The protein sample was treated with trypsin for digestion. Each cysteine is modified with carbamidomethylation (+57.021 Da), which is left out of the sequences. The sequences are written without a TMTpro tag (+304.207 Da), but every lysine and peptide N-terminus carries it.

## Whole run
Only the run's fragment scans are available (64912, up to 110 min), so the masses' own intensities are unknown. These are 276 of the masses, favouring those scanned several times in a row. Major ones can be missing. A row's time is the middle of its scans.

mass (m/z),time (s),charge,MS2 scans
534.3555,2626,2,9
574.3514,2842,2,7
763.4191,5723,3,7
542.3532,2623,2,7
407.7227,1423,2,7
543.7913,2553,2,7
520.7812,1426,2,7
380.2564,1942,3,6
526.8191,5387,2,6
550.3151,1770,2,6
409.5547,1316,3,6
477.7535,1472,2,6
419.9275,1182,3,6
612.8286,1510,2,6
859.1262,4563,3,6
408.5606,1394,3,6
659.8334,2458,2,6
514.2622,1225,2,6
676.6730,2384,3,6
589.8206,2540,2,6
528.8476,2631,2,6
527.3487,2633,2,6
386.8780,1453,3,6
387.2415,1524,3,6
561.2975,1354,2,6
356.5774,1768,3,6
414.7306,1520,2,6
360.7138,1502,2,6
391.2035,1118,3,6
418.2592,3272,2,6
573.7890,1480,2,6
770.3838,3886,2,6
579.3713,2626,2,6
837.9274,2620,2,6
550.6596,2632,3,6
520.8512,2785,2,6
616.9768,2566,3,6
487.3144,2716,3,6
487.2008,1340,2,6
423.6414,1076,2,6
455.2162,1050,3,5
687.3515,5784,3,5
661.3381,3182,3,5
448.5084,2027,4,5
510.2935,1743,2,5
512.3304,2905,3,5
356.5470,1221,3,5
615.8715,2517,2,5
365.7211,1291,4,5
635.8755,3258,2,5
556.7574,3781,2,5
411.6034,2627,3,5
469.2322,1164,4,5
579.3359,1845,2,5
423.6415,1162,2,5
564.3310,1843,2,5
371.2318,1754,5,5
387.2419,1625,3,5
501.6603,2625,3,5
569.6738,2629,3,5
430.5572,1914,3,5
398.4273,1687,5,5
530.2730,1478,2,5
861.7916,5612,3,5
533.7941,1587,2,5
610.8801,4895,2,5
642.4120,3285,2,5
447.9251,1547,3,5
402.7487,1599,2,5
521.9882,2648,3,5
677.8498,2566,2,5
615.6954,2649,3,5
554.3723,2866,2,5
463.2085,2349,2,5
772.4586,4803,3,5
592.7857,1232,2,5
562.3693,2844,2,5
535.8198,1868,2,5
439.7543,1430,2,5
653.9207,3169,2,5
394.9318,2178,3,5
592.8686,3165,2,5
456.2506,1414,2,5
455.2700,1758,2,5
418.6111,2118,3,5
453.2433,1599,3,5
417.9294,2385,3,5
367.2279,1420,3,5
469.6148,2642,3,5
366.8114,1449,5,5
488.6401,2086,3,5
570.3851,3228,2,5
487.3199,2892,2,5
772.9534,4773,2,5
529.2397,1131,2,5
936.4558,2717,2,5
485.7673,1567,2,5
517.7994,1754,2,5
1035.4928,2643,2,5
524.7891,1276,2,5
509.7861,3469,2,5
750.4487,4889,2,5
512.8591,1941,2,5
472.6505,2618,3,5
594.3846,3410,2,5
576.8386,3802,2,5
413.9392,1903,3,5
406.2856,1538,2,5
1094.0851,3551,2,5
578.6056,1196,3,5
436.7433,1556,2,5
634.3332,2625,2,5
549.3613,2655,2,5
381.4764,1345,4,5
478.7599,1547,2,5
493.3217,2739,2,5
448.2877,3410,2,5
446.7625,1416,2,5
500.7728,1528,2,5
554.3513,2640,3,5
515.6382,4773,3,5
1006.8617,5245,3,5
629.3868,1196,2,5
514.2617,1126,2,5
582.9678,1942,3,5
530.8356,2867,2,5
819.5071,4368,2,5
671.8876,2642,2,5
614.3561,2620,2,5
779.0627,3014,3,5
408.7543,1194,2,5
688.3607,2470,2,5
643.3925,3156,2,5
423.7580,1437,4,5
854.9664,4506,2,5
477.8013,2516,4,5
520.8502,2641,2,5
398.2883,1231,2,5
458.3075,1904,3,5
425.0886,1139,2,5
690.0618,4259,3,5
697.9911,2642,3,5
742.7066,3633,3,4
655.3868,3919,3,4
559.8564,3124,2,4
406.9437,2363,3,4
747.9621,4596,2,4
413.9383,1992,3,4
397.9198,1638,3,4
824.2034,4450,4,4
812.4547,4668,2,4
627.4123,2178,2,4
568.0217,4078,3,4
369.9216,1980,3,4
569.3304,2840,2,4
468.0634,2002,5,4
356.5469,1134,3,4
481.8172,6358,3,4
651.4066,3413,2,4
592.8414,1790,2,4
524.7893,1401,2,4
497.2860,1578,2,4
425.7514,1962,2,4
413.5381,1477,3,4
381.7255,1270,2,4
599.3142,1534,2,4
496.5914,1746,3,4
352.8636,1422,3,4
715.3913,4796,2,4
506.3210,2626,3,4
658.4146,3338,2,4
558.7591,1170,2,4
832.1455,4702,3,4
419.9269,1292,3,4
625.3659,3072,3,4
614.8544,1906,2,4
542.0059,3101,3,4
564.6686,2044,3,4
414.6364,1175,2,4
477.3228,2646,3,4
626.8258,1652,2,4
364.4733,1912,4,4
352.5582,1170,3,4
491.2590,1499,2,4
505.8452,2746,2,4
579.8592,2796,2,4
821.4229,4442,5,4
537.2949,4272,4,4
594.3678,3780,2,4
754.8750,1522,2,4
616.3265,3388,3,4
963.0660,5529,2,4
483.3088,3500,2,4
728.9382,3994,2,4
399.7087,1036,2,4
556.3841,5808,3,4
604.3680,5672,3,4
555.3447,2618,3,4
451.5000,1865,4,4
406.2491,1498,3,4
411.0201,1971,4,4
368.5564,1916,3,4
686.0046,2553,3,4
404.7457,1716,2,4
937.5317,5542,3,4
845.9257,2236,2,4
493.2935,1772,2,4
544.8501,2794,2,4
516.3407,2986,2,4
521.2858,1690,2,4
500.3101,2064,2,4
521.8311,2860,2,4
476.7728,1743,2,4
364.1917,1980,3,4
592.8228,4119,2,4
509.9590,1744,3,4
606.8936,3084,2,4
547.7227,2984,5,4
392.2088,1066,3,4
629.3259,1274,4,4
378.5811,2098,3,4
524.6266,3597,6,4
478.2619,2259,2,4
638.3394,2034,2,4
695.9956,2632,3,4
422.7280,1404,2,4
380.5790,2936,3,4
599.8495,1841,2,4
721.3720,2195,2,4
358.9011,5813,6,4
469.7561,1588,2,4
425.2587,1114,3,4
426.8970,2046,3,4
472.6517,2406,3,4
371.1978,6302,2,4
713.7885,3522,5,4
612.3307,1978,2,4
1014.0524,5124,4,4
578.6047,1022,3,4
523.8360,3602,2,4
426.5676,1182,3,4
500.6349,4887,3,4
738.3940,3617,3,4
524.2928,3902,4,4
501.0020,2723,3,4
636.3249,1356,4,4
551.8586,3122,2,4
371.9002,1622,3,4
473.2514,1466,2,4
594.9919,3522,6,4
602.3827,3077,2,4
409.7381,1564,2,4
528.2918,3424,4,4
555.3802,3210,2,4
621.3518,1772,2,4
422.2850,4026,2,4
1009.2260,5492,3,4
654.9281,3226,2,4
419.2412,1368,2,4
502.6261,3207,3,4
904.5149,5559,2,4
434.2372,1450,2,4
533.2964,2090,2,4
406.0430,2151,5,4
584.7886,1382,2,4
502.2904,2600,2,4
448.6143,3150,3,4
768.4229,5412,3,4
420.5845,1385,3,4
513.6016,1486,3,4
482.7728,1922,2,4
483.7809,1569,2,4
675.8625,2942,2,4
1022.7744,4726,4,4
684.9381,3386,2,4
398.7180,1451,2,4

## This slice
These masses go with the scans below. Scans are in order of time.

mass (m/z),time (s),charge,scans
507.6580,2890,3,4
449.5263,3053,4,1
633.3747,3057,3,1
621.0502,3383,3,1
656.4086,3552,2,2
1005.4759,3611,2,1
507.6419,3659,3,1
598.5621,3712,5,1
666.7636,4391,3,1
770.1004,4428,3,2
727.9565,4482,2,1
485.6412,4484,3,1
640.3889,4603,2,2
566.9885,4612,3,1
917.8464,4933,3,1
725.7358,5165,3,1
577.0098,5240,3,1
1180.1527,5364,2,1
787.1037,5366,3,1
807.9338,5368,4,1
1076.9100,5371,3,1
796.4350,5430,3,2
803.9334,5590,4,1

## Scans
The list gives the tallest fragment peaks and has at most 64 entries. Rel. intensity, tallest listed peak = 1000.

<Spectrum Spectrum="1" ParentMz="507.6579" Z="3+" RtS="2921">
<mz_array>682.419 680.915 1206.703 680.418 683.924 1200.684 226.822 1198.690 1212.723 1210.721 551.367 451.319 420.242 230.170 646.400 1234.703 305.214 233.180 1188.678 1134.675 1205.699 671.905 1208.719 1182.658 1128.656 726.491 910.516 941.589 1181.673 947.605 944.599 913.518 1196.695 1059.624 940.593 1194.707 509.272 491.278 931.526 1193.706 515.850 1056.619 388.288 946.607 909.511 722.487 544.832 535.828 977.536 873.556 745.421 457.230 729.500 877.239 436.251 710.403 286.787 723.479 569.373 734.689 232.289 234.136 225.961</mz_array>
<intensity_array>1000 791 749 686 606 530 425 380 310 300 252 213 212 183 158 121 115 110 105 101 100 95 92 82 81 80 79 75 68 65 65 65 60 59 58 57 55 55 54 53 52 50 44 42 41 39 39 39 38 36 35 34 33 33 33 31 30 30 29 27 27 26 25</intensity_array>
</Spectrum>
Explained peaks: nothing assigned
Top hit: no reliable match

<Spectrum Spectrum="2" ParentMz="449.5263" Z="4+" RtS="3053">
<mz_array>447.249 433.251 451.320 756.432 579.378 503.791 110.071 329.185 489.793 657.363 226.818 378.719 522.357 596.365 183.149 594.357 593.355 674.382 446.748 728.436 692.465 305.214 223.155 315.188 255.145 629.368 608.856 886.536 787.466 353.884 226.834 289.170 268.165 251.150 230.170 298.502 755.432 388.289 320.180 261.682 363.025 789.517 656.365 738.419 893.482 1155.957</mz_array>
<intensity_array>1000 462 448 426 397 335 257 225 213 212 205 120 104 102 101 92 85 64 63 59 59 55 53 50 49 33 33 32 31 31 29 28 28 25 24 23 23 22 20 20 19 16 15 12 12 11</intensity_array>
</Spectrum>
Explained peaks: 451.320 (y1); 522.357 (y2); 261.682 (y2^2); 579.378 (y3); 692.465 (y4); 789.517 (y5); 657.363 (b4); 329.185 (b4^2); 756.432 (b5); 378.719 (b5^2); 893.482 (b6); 447.249 (b6^2); 298.502 (b6^3); 503.791 (b7^2); 608.856 (b9^2); 320.180 (b4-H2O^2); 738.419 (b5-H2O); 629.368 (a4); 728.436 (a5); 223.155 (internal HI-CO); 251.150 (internal HI); 268.165 (internal PLG); 110.071 (imm. H); 305.214 (cleaved tag)
Top hit: AGSHVHIPLGAK
Confidence in the match: secure, 99%

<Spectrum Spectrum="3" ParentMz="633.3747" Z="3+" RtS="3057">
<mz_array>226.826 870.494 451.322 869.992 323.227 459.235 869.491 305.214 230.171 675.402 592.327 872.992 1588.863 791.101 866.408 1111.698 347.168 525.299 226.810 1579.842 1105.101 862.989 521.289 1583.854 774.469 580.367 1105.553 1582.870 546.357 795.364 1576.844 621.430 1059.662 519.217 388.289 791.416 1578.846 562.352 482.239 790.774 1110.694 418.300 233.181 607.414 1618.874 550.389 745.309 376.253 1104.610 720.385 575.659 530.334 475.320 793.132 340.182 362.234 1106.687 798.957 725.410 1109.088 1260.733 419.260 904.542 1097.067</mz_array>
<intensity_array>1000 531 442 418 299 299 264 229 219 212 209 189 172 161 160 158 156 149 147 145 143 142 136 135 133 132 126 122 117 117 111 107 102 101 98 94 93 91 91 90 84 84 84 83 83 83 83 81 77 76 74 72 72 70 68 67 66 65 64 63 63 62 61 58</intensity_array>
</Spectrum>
Explained peaks: 607.414 (y2); 1059.662 (y6); 530.334 (y6^2); 1260.733 (y8); 362.234 (b1); 525.299 (b2); 725.410 (b4); 305.214 (cleaved tag)
Top hit: GYISNPQNLKR
Confidence in the match: favoured, 75%

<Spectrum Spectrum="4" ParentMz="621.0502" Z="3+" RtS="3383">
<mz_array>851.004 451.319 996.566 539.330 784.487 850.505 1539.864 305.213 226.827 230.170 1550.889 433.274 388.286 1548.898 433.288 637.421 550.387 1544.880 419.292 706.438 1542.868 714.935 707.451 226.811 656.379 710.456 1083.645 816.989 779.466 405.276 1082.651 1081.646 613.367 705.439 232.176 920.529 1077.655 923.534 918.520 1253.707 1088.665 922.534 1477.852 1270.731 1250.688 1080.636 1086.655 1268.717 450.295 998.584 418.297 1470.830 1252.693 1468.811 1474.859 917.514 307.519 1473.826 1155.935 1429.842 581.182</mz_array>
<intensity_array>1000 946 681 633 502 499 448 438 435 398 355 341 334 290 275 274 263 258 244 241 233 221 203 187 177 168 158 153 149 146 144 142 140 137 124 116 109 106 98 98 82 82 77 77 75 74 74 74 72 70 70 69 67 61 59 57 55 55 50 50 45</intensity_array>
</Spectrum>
Explained peaks: 451.319 (y1); 550.387 (y2); 637.421 (y3); 784.487 (y4); 996.566 (y6); 714.935 (y7^2); 433.274 (b1); 433.288 (b2^2); 1077.655 (b4); 539.330 (b4^2); 656.379 (b6^2); 405.276 (a1); 305.213 (cleaved tag)
Top hit: QKPDFSVK
Confidence in the match: secure, 99%

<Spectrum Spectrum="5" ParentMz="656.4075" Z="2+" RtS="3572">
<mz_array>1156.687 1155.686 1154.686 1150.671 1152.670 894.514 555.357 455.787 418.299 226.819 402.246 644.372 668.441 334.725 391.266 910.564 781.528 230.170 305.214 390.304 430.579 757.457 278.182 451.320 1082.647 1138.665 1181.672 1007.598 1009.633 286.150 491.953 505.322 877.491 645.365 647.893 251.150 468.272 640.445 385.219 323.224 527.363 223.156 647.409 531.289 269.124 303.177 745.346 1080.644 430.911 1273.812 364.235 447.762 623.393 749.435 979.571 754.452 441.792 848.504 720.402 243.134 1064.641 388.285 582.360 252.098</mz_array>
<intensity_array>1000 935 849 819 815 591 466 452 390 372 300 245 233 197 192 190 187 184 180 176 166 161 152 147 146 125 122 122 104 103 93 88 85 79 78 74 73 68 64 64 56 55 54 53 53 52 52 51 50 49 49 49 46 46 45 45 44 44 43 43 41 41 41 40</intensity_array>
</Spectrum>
Explained peaks: 303.177 (y2); 402.246 (y3); 531.289 (y4); 644.372 (y5); 757.457 (y6); 894.514 (y7); 447.762 (y7^2); 418.299 (b1); 555.357 (b2); 668.441 (b3); 781.528 (b4); 391.266 (b4^2); 910.564 (b5); 455.787 (b5^2); 1009.633 (b6); 505.322 (b6^2); 286.150 (y2-NH3); 385.219 (y3-NH3); 877.491 (y7-NH3); 390.304 (a1); 527.363 (a2); 640.445 (a3); 647.893 (precursor-NH3^2); 364.235 (internal HIL); 305.214 (cleaved tag)
Top hit: LHILEVQR
Confidence in the match: secure, 99%

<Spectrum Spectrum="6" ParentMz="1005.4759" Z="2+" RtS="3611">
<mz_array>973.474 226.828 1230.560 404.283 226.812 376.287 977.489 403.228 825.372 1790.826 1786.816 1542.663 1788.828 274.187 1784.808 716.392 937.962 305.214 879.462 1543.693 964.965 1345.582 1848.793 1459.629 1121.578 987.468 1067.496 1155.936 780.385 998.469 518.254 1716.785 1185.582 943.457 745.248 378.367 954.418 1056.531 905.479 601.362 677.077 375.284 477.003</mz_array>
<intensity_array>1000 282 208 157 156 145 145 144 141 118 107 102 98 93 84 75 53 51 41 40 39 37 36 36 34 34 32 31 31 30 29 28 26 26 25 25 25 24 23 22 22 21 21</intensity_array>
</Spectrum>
Explained peaks: 274.187 (y2); 403.228 (y3); 518.254 (y4); 825.372 (y7); 954.418 (y8); 1067.496 (y9); 1230.560 (y10); 1345.582 (y11); 1459.629 (y12); 404.283 (b1); 780.385 (b4); 943.457 (b5); 1056.531 (b6); 1185.582 (b7); 1542.663 (y13-CH4SO); 601.362 (b3-CH4SO); 716.392 (b4-CH4SO); 1121.578 (b7-CH4SO); 376.287 (a1); 973.474 (precursor-CH4SO^2); 305.214 (cleaved tag)
Top hit: VM[Oxidation]NDYLEGSYDEVR
Confidence in the match: secure, 99%

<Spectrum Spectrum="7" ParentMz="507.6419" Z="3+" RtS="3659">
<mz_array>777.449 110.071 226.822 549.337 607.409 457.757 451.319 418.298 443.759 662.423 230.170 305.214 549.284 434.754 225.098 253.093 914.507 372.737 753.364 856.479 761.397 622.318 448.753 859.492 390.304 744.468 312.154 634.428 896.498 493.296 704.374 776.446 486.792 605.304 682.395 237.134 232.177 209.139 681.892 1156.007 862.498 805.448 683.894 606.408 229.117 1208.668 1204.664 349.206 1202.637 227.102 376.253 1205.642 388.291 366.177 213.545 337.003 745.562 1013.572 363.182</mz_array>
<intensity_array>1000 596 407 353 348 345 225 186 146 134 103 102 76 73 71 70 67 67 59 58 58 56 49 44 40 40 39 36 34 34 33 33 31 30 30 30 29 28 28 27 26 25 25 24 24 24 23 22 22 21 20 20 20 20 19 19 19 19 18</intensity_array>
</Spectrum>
Explained peaks: 451.319 (y1); 607.409 (y3); 744.468 (y4); 372.737 (y4^2); 859.492 (y5); 486.792 (y6^2); 418.298 (b1); 549.337 (b2); 662.423 (b3); 777.449 (b4); 914.507 (b5); 457.757 (b5^2); 1013.572 (b6); 896.498 (b5-H2O); 448.753 (b5-H2O^2); 390.304 (a1); 634.428 (a3); 209.139 (internal HV-CO); 225.098 (internal DH-CO); 229.117 (internal ID); 237.134 (internal HV); 253.093 (internal DH); 366.177 (internal IDH); 110.071 (imm. H); 305.214 (cleaved tag)
Top hit: LMIDHVGK
Confidence in the match: secure, 99%

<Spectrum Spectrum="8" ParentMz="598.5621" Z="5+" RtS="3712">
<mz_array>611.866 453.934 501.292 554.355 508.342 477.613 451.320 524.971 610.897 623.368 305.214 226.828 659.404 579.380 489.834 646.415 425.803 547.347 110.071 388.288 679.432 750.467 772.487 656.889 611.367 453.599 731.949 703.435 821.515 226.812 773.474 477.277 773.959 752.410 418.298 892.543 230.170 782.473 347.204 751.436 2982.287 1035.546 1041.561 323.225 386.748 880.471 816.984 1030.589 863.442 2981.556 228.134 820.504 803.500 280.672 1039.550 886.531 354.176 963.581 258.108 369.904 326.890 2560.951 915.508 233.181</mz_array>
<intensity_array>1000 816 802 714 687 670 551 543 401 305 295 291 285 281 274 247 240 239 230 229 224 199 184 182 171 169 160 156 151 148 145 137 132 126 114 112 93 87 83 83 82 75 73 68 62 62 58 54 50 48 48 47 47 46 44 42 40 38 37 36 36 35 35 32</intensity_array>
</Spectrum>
Explained peaks: 451.320 (y1); 508.342 (y2); 623.368 (y3); 752.410 (y4); 880.471 (y5); 656.889 (y6^2); 418.298 (b1); 425.803 (b2^2); 489.834 (b3^2); 554.355 (b4^2); 610.897 (b5^2); 646.415 (b6^2); 703.435 (b7^2); 731.949 (b8^2); 782.473 (b9^2); 863.442 (y5-NH3); 773.474 (b9-H2O^2); 773.959 (b9-NH3^2); 803.500 (internal KQEL); 305.214 (cleaved tag)
Top hit: LKQELANGTLKQEN[Deamidated]GK
Confidence in the match: secure, 99%

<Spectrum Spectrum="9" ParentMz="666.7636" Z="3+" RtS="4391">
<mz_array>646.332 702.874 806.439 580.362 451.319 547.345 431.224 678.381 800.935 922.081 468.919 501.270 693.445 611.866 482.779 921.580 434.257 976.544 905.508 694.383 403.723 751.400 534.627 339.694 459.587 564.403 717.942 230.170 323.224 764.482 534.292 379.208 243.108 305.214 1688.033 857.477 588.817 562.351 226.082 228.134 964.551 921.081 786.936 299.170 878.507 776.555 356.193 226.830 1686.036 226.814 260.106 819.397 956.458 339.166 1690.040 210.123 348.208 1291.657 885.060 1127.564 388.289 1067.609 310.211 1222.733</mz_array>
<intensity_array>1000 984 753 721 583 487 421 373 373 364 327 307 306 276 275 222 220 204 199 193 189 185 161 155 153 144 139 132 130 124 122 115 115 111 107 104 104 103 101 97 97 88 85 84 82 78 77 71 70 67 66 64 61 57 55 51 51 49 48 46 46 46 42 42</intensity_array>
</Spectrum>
Explained peaks: 451.319 (y1); 564.403 (y2); 776.555 (y4); 434.257 (b1); 1222.733 (b5); 611.866 (b5^2); 717.942 (b7^2); 305.214 (cleaved tag)
Top hit: EKLQDLVLK
Confidence in the match: probable, 90%

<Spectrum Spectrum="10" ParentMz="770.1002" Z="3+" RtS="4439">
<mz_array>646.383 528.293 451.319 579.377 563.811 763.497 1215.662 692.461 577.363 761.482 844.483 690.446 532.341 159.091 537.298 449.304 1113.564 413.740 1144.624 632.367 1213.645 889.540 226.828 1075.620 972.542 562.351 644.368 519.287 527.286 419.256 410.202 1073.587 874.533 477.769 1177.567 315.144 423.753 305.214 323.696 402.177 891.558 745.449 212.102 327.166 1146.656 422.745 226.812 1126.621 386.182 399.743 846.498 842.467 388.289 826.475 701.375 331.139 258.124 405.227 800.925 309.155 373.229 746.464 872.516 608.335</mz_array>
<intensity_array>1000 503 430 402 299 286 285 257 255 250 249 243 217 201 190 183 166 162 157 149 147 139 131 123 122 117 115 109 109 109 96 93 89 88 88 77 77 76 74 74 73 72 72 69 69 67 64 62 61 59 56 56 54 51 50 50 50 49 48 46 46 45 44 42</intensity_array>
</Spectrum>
Explained peaks: 451.319 (y1); 579.377 (y2); 692.461 (y3); 763.497 (y4); 891.558 (y5); 419.256 (b1); 532.341 (b2); 646.383 (b3); 844.483 (b5); 972.542 (b6); 1073.587 (b7); 562.351 (y2-NH3); 874.533 (y5-NH3); 826.475 (b5-H2O); 1213.645 (b9-H2O); 212.102 (internal NP); 258.124 (internal AW); 309.155 (internal PTQ-H2O); 315.144 (internal WQ); 327.166 (internal PTQ); 386.182 (internal AWQ); 159.091 (imm. W); 305.214 (cleaved tag)
Top hit: NINPTQTSAWQALQK
Confidence in the match: secure, 98%

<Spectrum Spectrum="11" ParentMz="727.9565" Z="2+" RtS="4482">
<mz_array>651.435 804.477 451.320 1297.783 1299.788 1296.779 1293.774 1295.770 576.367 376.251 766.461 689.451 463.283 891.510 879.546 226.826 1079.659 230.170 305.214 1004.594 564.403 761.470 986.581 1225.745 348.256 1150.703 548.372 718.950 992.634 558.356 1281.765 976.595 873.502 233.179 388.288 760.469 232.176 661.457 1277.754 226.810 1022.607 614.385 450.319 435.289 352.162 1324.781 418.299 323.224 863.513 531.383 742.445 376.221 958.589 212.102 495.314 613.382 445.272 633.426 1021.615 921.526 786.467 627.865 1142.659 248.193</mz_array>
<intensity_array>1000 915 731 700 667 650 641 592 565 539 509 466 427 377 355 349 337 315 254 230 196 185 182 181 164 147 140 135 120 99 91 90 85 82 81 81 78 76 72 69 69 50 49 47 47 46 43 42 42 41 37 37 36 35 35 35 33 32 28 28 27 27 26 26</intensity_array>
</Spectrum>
Explained peaks: 451.320 (y1); 564.403 (y2); 651.435 (y3); 766.461 (y4); 879.546 (y5); 992.634 (y6); 1079.659 (y7); 376.251 (b1); 463.283 (b2); 576.367 (b3); 689.451 (b4); 804.477 (b5); 891.510 (b6); 1004.594 (b7); 633.426 (y3-H2O); 445.272 (b2-H2O); 558.356 (b3-H2O); 786.467 (b5-H2O); 873.502 (b6-H2O); 986.581 (b7-H2O); 348.256 (a1); 435.289 (a2); 548.372 (a3); 661.457 (a4); 863.513 (a6); 976.595 (a7); 718.950 (precursor-H2O^2); 305.214 (cleaved tag)
Top hit: ASLIDSLK
Confidence in the match: secure, 99%

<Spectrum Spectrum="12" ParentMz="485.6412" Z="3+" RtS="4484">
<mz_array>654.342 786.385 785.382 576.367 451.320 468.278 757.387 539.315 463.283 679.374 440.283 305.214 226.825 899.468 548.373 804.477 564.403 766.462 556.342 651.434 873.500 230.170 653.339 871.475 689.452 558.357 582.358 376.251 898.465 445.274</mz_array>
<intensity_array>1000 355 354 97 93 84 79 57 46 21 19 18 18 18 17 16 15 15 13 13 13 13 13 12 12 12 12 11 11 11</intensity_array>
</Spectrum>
Same neutral mass as scan 11, in a different charge state and at about the same time. Shared peaks include that scan's b2, b3, b4, b5, y1, y2, y3 and y4.
Explained peaks: 451.320 (y1); 564.403 (y2); 651.434 (y3); 766.462 (y4); 376.251 (b1); 463.283 (b2); 576.367 (b3); 689.452 (b4); 804.477 (b5); 445.274 (b2-H2O); 558.357 (b3-H2O); 873.500 (b6-H2O); 548.373 (a3); 305.214 (cleaved tag)
Top hit: ASLIDSLK
Confidence in the match: secure, 99%

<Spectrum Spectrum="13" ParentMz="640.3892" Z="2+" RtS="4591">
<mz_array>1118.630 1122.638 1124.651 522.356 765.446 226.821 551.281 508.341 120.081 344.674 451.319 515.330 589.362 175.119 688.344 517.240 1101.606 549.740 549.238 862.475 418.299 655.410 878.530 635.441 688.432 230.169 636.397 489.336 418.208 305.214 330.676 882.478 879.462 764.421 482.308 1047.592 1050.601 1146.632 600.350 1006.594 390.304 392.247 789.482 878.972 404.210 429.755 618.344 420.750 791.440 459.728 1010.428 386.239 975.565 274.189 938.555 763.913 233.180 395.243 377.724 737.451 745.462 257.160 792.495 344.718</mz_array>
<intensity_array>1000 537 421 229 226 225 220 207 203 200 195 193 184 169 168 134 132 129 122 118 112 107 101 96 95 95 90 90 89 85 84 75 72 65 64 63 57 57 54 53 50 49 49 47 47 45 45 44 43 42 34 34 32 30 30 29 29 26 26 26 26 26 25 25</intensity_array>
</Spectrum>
Explained peaks: 175.119 (y1); 274.189 (y2); 515.330 (y4); 791.440 (y6); 862.475 (y7); 418.299 (b1); 489.336 (b2); 636.397 (b3); 765.446 (b4); 878.530 (b5); 1006.594 (b6); 257.160 (y2-NH3); 390.304 (a1); 737.451 (a4); 120.081 (imm. F); 305.214 (cleaved tag)
Top hit: LAFELQVR
Confidence in the match: secure, 99%
Apparently also in the isolation window: GLNVTSEGGFFGK/3 at m/z 641.03, with 451.319 (y1); 508.341 (y2); 589.362 (b3); 655.410 (y3); 688.432 (b4); 789.482 (b5)

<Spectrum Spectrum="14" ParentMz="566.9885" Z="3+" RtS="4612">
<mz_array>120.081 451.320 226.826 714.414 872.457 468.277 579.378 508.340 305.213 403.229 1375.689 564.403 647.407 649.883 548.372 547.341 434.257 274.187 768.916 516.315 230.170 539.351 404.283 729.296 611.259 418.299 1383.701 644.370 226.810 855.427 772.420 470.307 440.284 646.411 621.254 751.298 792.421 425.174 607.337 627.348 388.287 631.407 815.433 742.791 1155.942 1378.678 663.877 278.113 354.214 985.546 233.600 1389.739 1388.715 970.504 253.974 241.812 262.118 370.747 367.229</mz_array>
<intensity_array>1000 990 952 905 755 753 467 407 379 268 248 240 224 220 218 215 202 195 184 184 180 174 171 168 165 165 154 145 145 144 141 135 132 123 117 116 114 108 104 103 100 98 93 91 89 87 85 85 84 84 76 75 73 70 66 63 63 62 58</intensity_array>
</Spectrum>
Explained peaks: 274.187 (y2); 403.229 (y3); 516.315 (y4); 644.370 (y5); 815.433 (y7); 872.457 (y8); 985.546 (y9); 468.277 (b1); 714.414 (b3); 627.348 (y5-NH3); 855.427 (y8-NH3); 607.337 (y11-H2O^2); 440.284 (a1); 539.351 (a2); 120.081 (imm. F); 305.213 (cleaved tag)
Top hit: YVFLGGNQLEVR
Confidence in the match: secure, 99%

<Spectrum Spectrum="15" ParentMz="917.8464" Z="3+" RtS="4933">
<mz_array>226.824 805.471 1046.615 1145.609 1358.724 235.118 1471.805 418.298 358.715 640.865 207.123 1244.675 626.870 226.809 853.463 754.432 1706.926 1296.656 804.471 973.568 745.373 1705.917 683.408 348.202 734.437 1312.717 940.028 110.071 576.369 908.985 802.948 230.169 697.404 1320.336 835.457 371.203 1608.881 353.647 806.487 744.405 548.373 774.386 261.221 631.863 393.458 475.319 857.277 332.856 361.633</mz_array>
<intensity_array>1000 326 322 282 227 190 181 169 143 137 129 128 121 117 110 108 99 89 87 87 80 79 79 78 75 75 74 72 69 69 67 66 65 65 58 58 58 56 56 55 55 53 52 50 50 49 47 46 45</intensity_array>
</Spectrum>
Explained peaks: 973.568 (y9); 1145.609 (y11); 1244.675 (y12); 1358.724 (y13); 1471.805 (y14); 1608.881 (y15); 1705.917 (y16); 853.463 (y16^2); 418.298 (b1); 475.319 (b2); 576.369 (b3); 734.437 (b5); 805.471 (b6); 1046.615 (b8); 640.865 (b10^2); 697.404 (b11^2); 754.432 (b12^2); 371.203 (y3-H2O); 908.985 (y17-NH3^2); 631.863 (b10-H2O^2); 548.373 (a3); 207.123 (internal PH-CO); 235.118 (internal PH); 348.202 (internal PHI); 110.071 (imm. H); 1706.926 (y16 iso1)
Top hit: IGTTGAIQPHINVGDVLVTTAS[Formyl]VR
Confidence in the match: uncertain, 40%
Next best: IGTTGAIQPHINVGDVLVT[Formyl]TASVR, outside chance, 20%; IGTTGAIQPHINVGDVLVTT[Formyl]ASVR, outside chance, 20%

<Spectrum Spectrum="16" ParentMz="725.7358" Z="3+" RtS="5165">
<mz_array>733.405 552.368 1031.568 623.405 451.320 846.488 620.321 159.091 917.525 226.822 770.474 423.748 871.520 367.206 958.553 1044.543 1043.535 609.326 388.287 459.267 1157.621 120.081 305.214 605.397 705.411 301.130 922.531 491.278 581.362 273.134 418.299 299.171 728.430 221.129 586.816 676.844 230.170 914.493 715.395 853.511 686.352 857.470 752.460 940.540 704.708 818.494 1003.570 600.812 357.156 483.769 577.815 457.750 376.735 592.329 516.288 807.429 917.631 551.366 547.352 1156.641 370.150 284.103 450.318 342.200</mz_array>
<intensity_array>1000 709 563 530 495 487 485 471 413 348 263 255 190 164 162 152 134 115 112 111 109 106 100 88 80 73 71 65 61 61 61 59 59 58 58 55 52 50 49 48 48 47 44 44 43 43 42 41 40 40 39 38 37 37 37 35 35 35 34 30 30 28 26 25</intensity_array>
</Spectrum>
Explained peaks: 451.320 (y1); 552.368 (y2); 623.405 (y3); 770.474 (y4); 871.520 (y5); 958.553 (y6); 491.278 (b2); 620.321 (b3); 733.405 (b4); 846.488 (b5); 917.525 (b6); 1031.568 (b7); 605.397 (y3-H2O); 752.460 (y4-H2O); 376.735 (y4-H2O^2); 853.511 (y5-H2O); 940.540 (y6-H2O); 715.395 (b4-H2O); 592.329 (a3); 705.411 (a4); 818.494 (a5); 1003.570 (a7); 273.134 (internal NW-CO); 299.171 (internal LAN); 301.130 (internal NW); 120.081 (imm. F); 159.091 (imm. W); 305.214 (cleaved tag)
Top hit: GEEILANWSTFATK
Confidence in the match: secure, 99%

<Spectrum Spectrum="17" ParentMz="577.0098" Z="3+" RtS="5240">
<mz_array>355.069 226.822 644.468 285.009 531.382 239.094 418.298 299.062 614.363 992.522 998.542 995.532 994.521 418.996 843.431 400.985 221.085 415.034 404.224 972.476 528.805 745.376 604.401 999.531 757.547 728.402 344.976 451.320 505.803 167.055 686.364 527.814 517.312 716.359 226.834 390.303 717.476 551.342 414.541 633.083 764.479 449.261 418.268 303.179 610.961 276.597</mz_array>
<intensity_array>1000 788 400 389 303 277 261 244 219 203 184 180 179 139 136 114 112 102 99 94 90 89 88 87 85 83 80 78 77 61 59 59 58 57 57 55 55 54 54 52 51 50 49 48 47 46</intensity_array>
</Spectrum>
Explained peaks: 303.179 (y2); 404.224 (y3); 517.312 (y4); 614.363 (y5); 728.402 (y6); 843.431 (y7); 972.476 (y8); 418.298 (b1); 531.382 (b2); 644.468 (b3); 757.547 (b4); 390.303 (a1)
Top hit: LLLIEDNPLTQR
Confidence in the match: secure, 99%

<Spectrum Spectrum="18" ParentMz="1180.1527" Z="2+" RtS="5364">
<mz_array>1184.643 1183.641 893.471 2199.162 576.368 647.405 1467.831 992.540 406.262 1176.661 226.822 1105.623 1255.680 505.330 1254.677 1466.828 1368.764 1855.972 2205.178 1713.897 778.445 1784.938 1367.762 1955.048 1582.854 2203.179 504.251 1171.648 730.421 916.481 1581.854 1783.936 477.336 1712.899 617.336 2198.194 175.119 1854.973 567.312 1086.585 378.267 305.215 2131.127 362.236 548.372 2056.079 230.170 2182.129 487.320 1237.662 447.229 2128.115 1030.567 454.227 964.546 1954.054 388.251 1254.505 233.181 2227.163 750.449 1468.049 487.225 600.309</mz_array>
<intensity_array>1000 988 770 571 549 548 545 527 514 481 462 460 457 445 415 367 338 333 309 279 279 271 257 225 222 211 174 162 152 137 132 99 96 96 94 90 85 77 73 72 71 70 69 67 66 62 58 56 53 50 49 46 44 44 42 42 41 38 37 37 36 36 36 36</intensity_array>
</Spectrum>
Explained peaks: 175.119 (y1); 447.229 (y4); 504.251 (y5); 617.336 (y6); 730.421 (y7); 916.481 (y9); 1086.585 (y11); 1183.641 (y12); 1254.677 (y13); 1367.762 (y14); 1466.828 (y15); 1581.854 (y16); 1712.899 (y17); 1783.936 (y18); 1854.973 (y19); 1954.054 (y20); 406.262 (b1); 505.330 (b2); 576.368 (b3); 647.405 (b4); 778.445 (b5); 893.471 (b6); 992.540 (b7); 1105.623 (b8); 1176.661 (b9); 487.225 (y5-NH3); 600.309 (y6-NH3); 1237.662 (y13-NH3); 487.320 (b2-H2O); 378.267 (a1); 477.336 (a2); 548.372 (a3); 750.449 (a5); 964.546 (a7); 1171.648 (precursor-NH3^2); 454.227 (internal PGIGE); 567.312 (internal PGIGEI); 305.215 (cleaved tag); 1184.643 (y12 iso1); 1255.680 (y13 iso1); 1368.764 (y14 iso1); 1467.831 (y15 iso1); 1582.854 (y16 iso1)
Top hit: TVAAMDVLAPGIGEIIGGSQR
Confidence in the match: secure, 99%

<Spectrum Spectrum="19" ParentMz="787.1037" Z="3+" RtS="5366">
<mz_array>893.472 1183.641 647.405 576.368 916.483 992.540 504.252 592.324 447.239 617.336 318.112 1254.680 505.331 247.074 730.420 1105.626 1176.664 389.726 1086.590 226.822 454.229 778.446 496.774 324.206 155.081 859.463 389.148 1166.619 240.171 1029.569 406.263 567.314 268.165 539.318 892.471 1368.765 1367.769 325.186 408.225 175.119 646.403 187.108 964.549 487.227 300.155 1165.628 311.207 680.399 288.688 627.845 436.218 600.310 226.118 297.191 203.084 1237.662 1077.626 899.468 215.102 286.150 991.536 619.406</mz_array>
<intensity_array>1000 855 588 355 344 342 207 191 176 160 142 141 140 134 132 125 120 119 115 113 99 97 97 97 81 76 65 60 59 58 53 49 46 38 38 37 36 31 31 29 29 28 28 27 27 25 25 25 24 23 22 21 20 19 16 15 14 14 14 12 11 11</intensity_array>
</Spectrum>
Same neutral mass as scan 18, in a different charge state and at about the same time. Recurring here: that scan's y5, y6, y7, y9, y11, y12, y13 and y14.
Explained peaks: 175.119 (y1); 504.252 (y5); 617.336 (y6); 730.420 (y7); 859.463 (y8); 916.483 (y9); 1029.569 (y10); 1086.590 (y11); 1183.641 (y12); 592.324 (y12^2); 1254.680 (y13); 627.845 (y13^2); 1367.769 (y14); 892.471 (y18^2); 406.263 (b1); 505.331 (b2); 576.368 (b3); 647.405 (b4); 778.446 (b5); 893.472 (b6); 992.540 (b7); 1105.626 (b8); 1176.664 (b9); 286.150 (y2-NH3); 487.227 (y5-NH3); 600.310 (y6-NH3); 1165.628 (y12-H2O); 1166.619 (y12-NH3); 1237.662 (y13-NH3); 619.406 (a4); 964.549 (a7); 1077.626 (a8); 155.081 (internal PG); 187.108 (internal DV-CO); 203.084 (internal AM); 215.102 (internal DV); 226.118 (internal APG); 247.074 (internal MD); 268.165 (internal PGI); 300.155 (internal IGE); 318.112 (internal AMD); 325.186 (internal PGIG); 389.148 (internal AAMD); 454.229 (internal PGIGE); 567.314 (internal PGIGEI); 1368.765 (y14 iso1)
Top hit: TVAAMDVLAPGIGEIIGGSQR
Confidence in the match: secure, 99%

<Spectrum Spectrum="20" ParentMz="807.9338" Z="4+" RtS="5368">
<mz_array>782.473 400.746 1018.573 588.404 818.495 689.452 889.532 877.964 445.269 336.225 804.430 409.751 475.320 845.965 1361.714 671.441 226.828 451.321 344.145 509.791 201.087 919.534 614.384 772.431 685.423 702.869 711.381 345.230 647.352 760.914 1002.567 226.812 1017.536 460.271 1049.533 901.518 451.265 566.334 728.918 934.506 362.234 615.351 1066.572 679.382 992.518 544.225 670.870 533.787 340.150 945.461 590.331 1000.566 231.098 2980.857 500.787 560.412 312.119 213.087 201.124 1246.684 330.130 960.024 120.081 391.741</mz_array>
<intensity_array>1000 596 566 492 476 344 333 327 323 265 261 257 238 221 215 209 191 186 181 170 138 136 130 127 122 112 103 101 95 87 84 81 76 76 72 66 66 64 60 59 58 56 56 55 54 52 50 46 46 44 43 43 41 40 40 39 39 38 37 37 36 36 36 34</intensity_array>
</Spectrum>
Explained peaks: 451.321 (y1); 614.384 (y2); 685.423 (y3); 782.473 (y4); 391.741 (y4^2); 919.534 (y5); 460.271 (y5^2); 1066.572 (y6); 533.787 (y6^2); 590.331 (y7^2); 647.352 (y8^2); 711.381 (y9^2); 760.914 (y10^2); 804.430 (y11^2); 877.964 (y12^2); 934.506 (y13^2); 1049.533 (y15^2); 362.234 (b1); 475.320 (b2); 588.404 (b3); 689.452 (b4); 818.495 (b5); 889.532 (b6); 1018.573 (b7); 1246.684 (b9); 1361.714 (b10); 1002.567 (y6-CH4SO); 615.351 (y8-CH4SO^2); 679.382 (y9-CH4SO^2); 702.869 (y9-NH3^2); 728.918 (y10-CH4SO^2); 772.431 (y11-CH4SO^2); 845.965 (y12-CH4SO^2); 1017.536 (y15-CH4SO^2); 671.441 (b4-H2O); 1000.566 (b7-H2O); 560.412 (a3); 201.087 (internal EA); 213.087 (internal TE-H2O); 231.098 (internal TE); 312.119 (internal EAE-H2O); 330.130 (internal EAE); 344.145 (internal LDD); 120.081 (imm. F)
Top hit: GLLTEAELDDIFSVQNLM[Oxidation]HPAYK
Confidence in the match: secure, 99%

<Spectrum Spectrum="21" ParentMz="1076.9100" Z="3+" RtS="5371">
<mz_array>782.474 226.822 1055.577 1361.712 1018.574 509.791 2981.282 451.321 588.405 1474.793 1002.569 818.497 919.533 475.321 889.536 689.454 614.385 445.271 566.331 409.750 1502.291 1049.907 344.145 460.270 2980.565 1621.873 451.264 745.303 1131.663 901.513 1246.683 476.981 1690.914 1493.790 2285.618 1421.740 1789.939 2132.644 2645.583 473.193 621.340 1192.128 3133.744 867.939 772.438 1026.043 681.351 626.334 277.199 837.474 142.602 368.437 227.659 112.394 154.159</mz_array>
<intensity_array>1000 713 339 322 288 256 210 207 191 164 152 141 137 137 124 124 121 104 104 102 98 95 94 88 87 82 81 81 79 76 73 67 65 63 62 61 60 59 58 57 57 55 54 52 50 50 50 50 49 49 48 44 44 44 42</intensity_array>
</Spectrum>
Same neutral mass as scan 20, at another charge and at about the same time. Shared peaks include that scan's b7, b9, b10, y1, y2, y4, y5 and y5^2.
Explained peaks: 451.321 (y1); 614.385 (y2); 782.474 (y4); 919.533 (y5); 460.270 (y5^2); 475.321 (b2); 588.405 (b3); 689.454 (b4); 818.497 (b5); 889.536 (b6); 1018.574 (b7); 1131.663 (b8); 1246.683 (b9); 1361.712 (b10); 1474.793 (b11); 1621.873 (b12); 1002.569 (y6-CH4SO); 1055.577 (precursor-CH4SO^3); 344.145 (internal LDD)
Top hit: GLLTEAELDDIFSVQNLM[Oxidation]HPAYK
Confidence in the match: secure, 99%

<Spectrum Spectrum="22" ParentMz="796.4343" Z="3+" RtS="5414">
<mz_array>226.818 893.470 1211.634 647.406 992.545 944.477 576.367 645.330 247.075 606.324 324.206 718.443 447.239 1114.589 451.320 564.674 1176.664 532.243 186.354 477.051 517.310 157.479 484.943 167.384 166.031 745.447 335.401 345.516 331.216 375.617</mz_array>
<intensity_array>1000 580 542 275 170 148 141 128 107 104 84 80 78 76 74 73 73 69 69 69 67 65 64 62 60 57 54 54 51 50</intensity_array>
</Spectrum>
Explained peaks: 532.243 (y5); 645.330 (y6); 944.477 (y9); 1114.589 (y11); 1211.634 (y12); 606.324 (y12^2); 576.367 (b3); 647.406 (b4); 893.470 (b6); 992.545 (b7); 1176.664 (b9); 247.075 (internal MD)
Top hit: TVAAMDVLAPGIGEIIGGS[Formyl]QR
Confidence in the match: outside chance, 35%

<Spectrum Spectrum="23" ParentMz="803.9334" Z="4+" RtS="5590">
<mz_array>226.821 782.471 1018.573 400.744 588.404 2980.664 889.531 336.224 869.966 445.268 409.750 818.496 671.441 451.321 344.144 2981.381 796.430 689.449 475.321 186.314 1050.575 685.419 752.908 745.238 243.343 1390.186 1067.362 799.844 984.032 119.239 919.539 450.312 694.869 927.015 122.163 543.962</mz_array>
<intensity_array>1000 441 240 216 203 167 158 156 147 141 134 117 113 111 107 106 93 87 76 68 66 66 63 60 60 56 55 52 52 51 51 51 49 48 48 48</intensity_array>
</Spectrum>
Relative to scan 20, the neutral mass is about 16.00 Da lighter. Recurring here: that scan's b4, b5, b6, b7, y1, y3, y4 and y5. Shifted by that mass, divided by the ion's charge: that scan's y6 to 1050.575, y10^2 to 752.908, y11^2 to 796.430, y12^2 to 869.966.
Explained peaks: 451.321 (y1); 685.419 (y3); 782.471 (y4); 919.539 (y5); 1050.575 (y6); 752.908 (y10^2); 796.430 (y11^2); 869.966 (y12^2); 984.032 (y14^2); 475.321 (b2); 588.404 (b3); 689.449 (b4); 818.496 (b5); 889.531 (b6); 1018.573 (b7); 694.869 (y9-NH3^2); 671.441 (b4-H2O); 344.144 (internal LDD)
Top hit: GLLTEAELDDIFSVQNLMHPAYK
Confidence in the match: secure, 99%

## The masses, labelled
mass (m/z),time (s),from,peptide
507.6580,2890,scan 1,not assigned
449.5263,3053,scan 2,AGSHVHIPLGAK
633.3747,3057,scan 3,GYISNPQNLKR (uncertain)
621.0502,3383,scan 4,QKPDFSVK
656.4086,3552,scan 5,LHILEVQR
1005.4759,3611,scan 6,VM[Oxidation]NDYLEGSYDEVR
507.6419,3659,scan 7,LMIDHVGK
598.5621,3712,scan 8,LKQELANGTLKQEN[Deamidated]GK
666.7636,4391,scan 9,EKLQDLVLK
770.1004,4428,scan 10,NINPTQTSAWQALQK
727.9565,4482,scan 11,ASLIDSLK
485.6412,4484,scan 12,ASLIDSLK
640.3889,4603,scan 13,LAFELQVR
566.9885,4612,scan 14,YVFLGGNQLEVR
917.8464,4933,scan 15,IGTTGAIQPHINVGDVLVTTAS[Formyl]VR (site uncertain)
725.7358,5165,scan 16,GEEILANWSTFATK
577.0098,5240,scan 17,LLLIEDNPLTQR
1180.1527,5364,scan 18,TVAAMDVLAPGIGEIIGGSQR
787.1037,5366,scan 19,TVAAMDVLAPGIGEIIGGSQR
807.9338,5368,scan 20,GLLTEAELDDIFSVQNLM[Oxidation]HPAYK
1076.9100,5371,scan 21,GLLTEAELDDIFSVQNLM[Oxidation]HPAYK
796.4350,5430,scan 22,TVAAMDVLAPGIGEIIGGS[Formyl]QR (only a guess)
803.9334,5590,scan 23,GLLTEAELDDIFSVQNLMHPAYK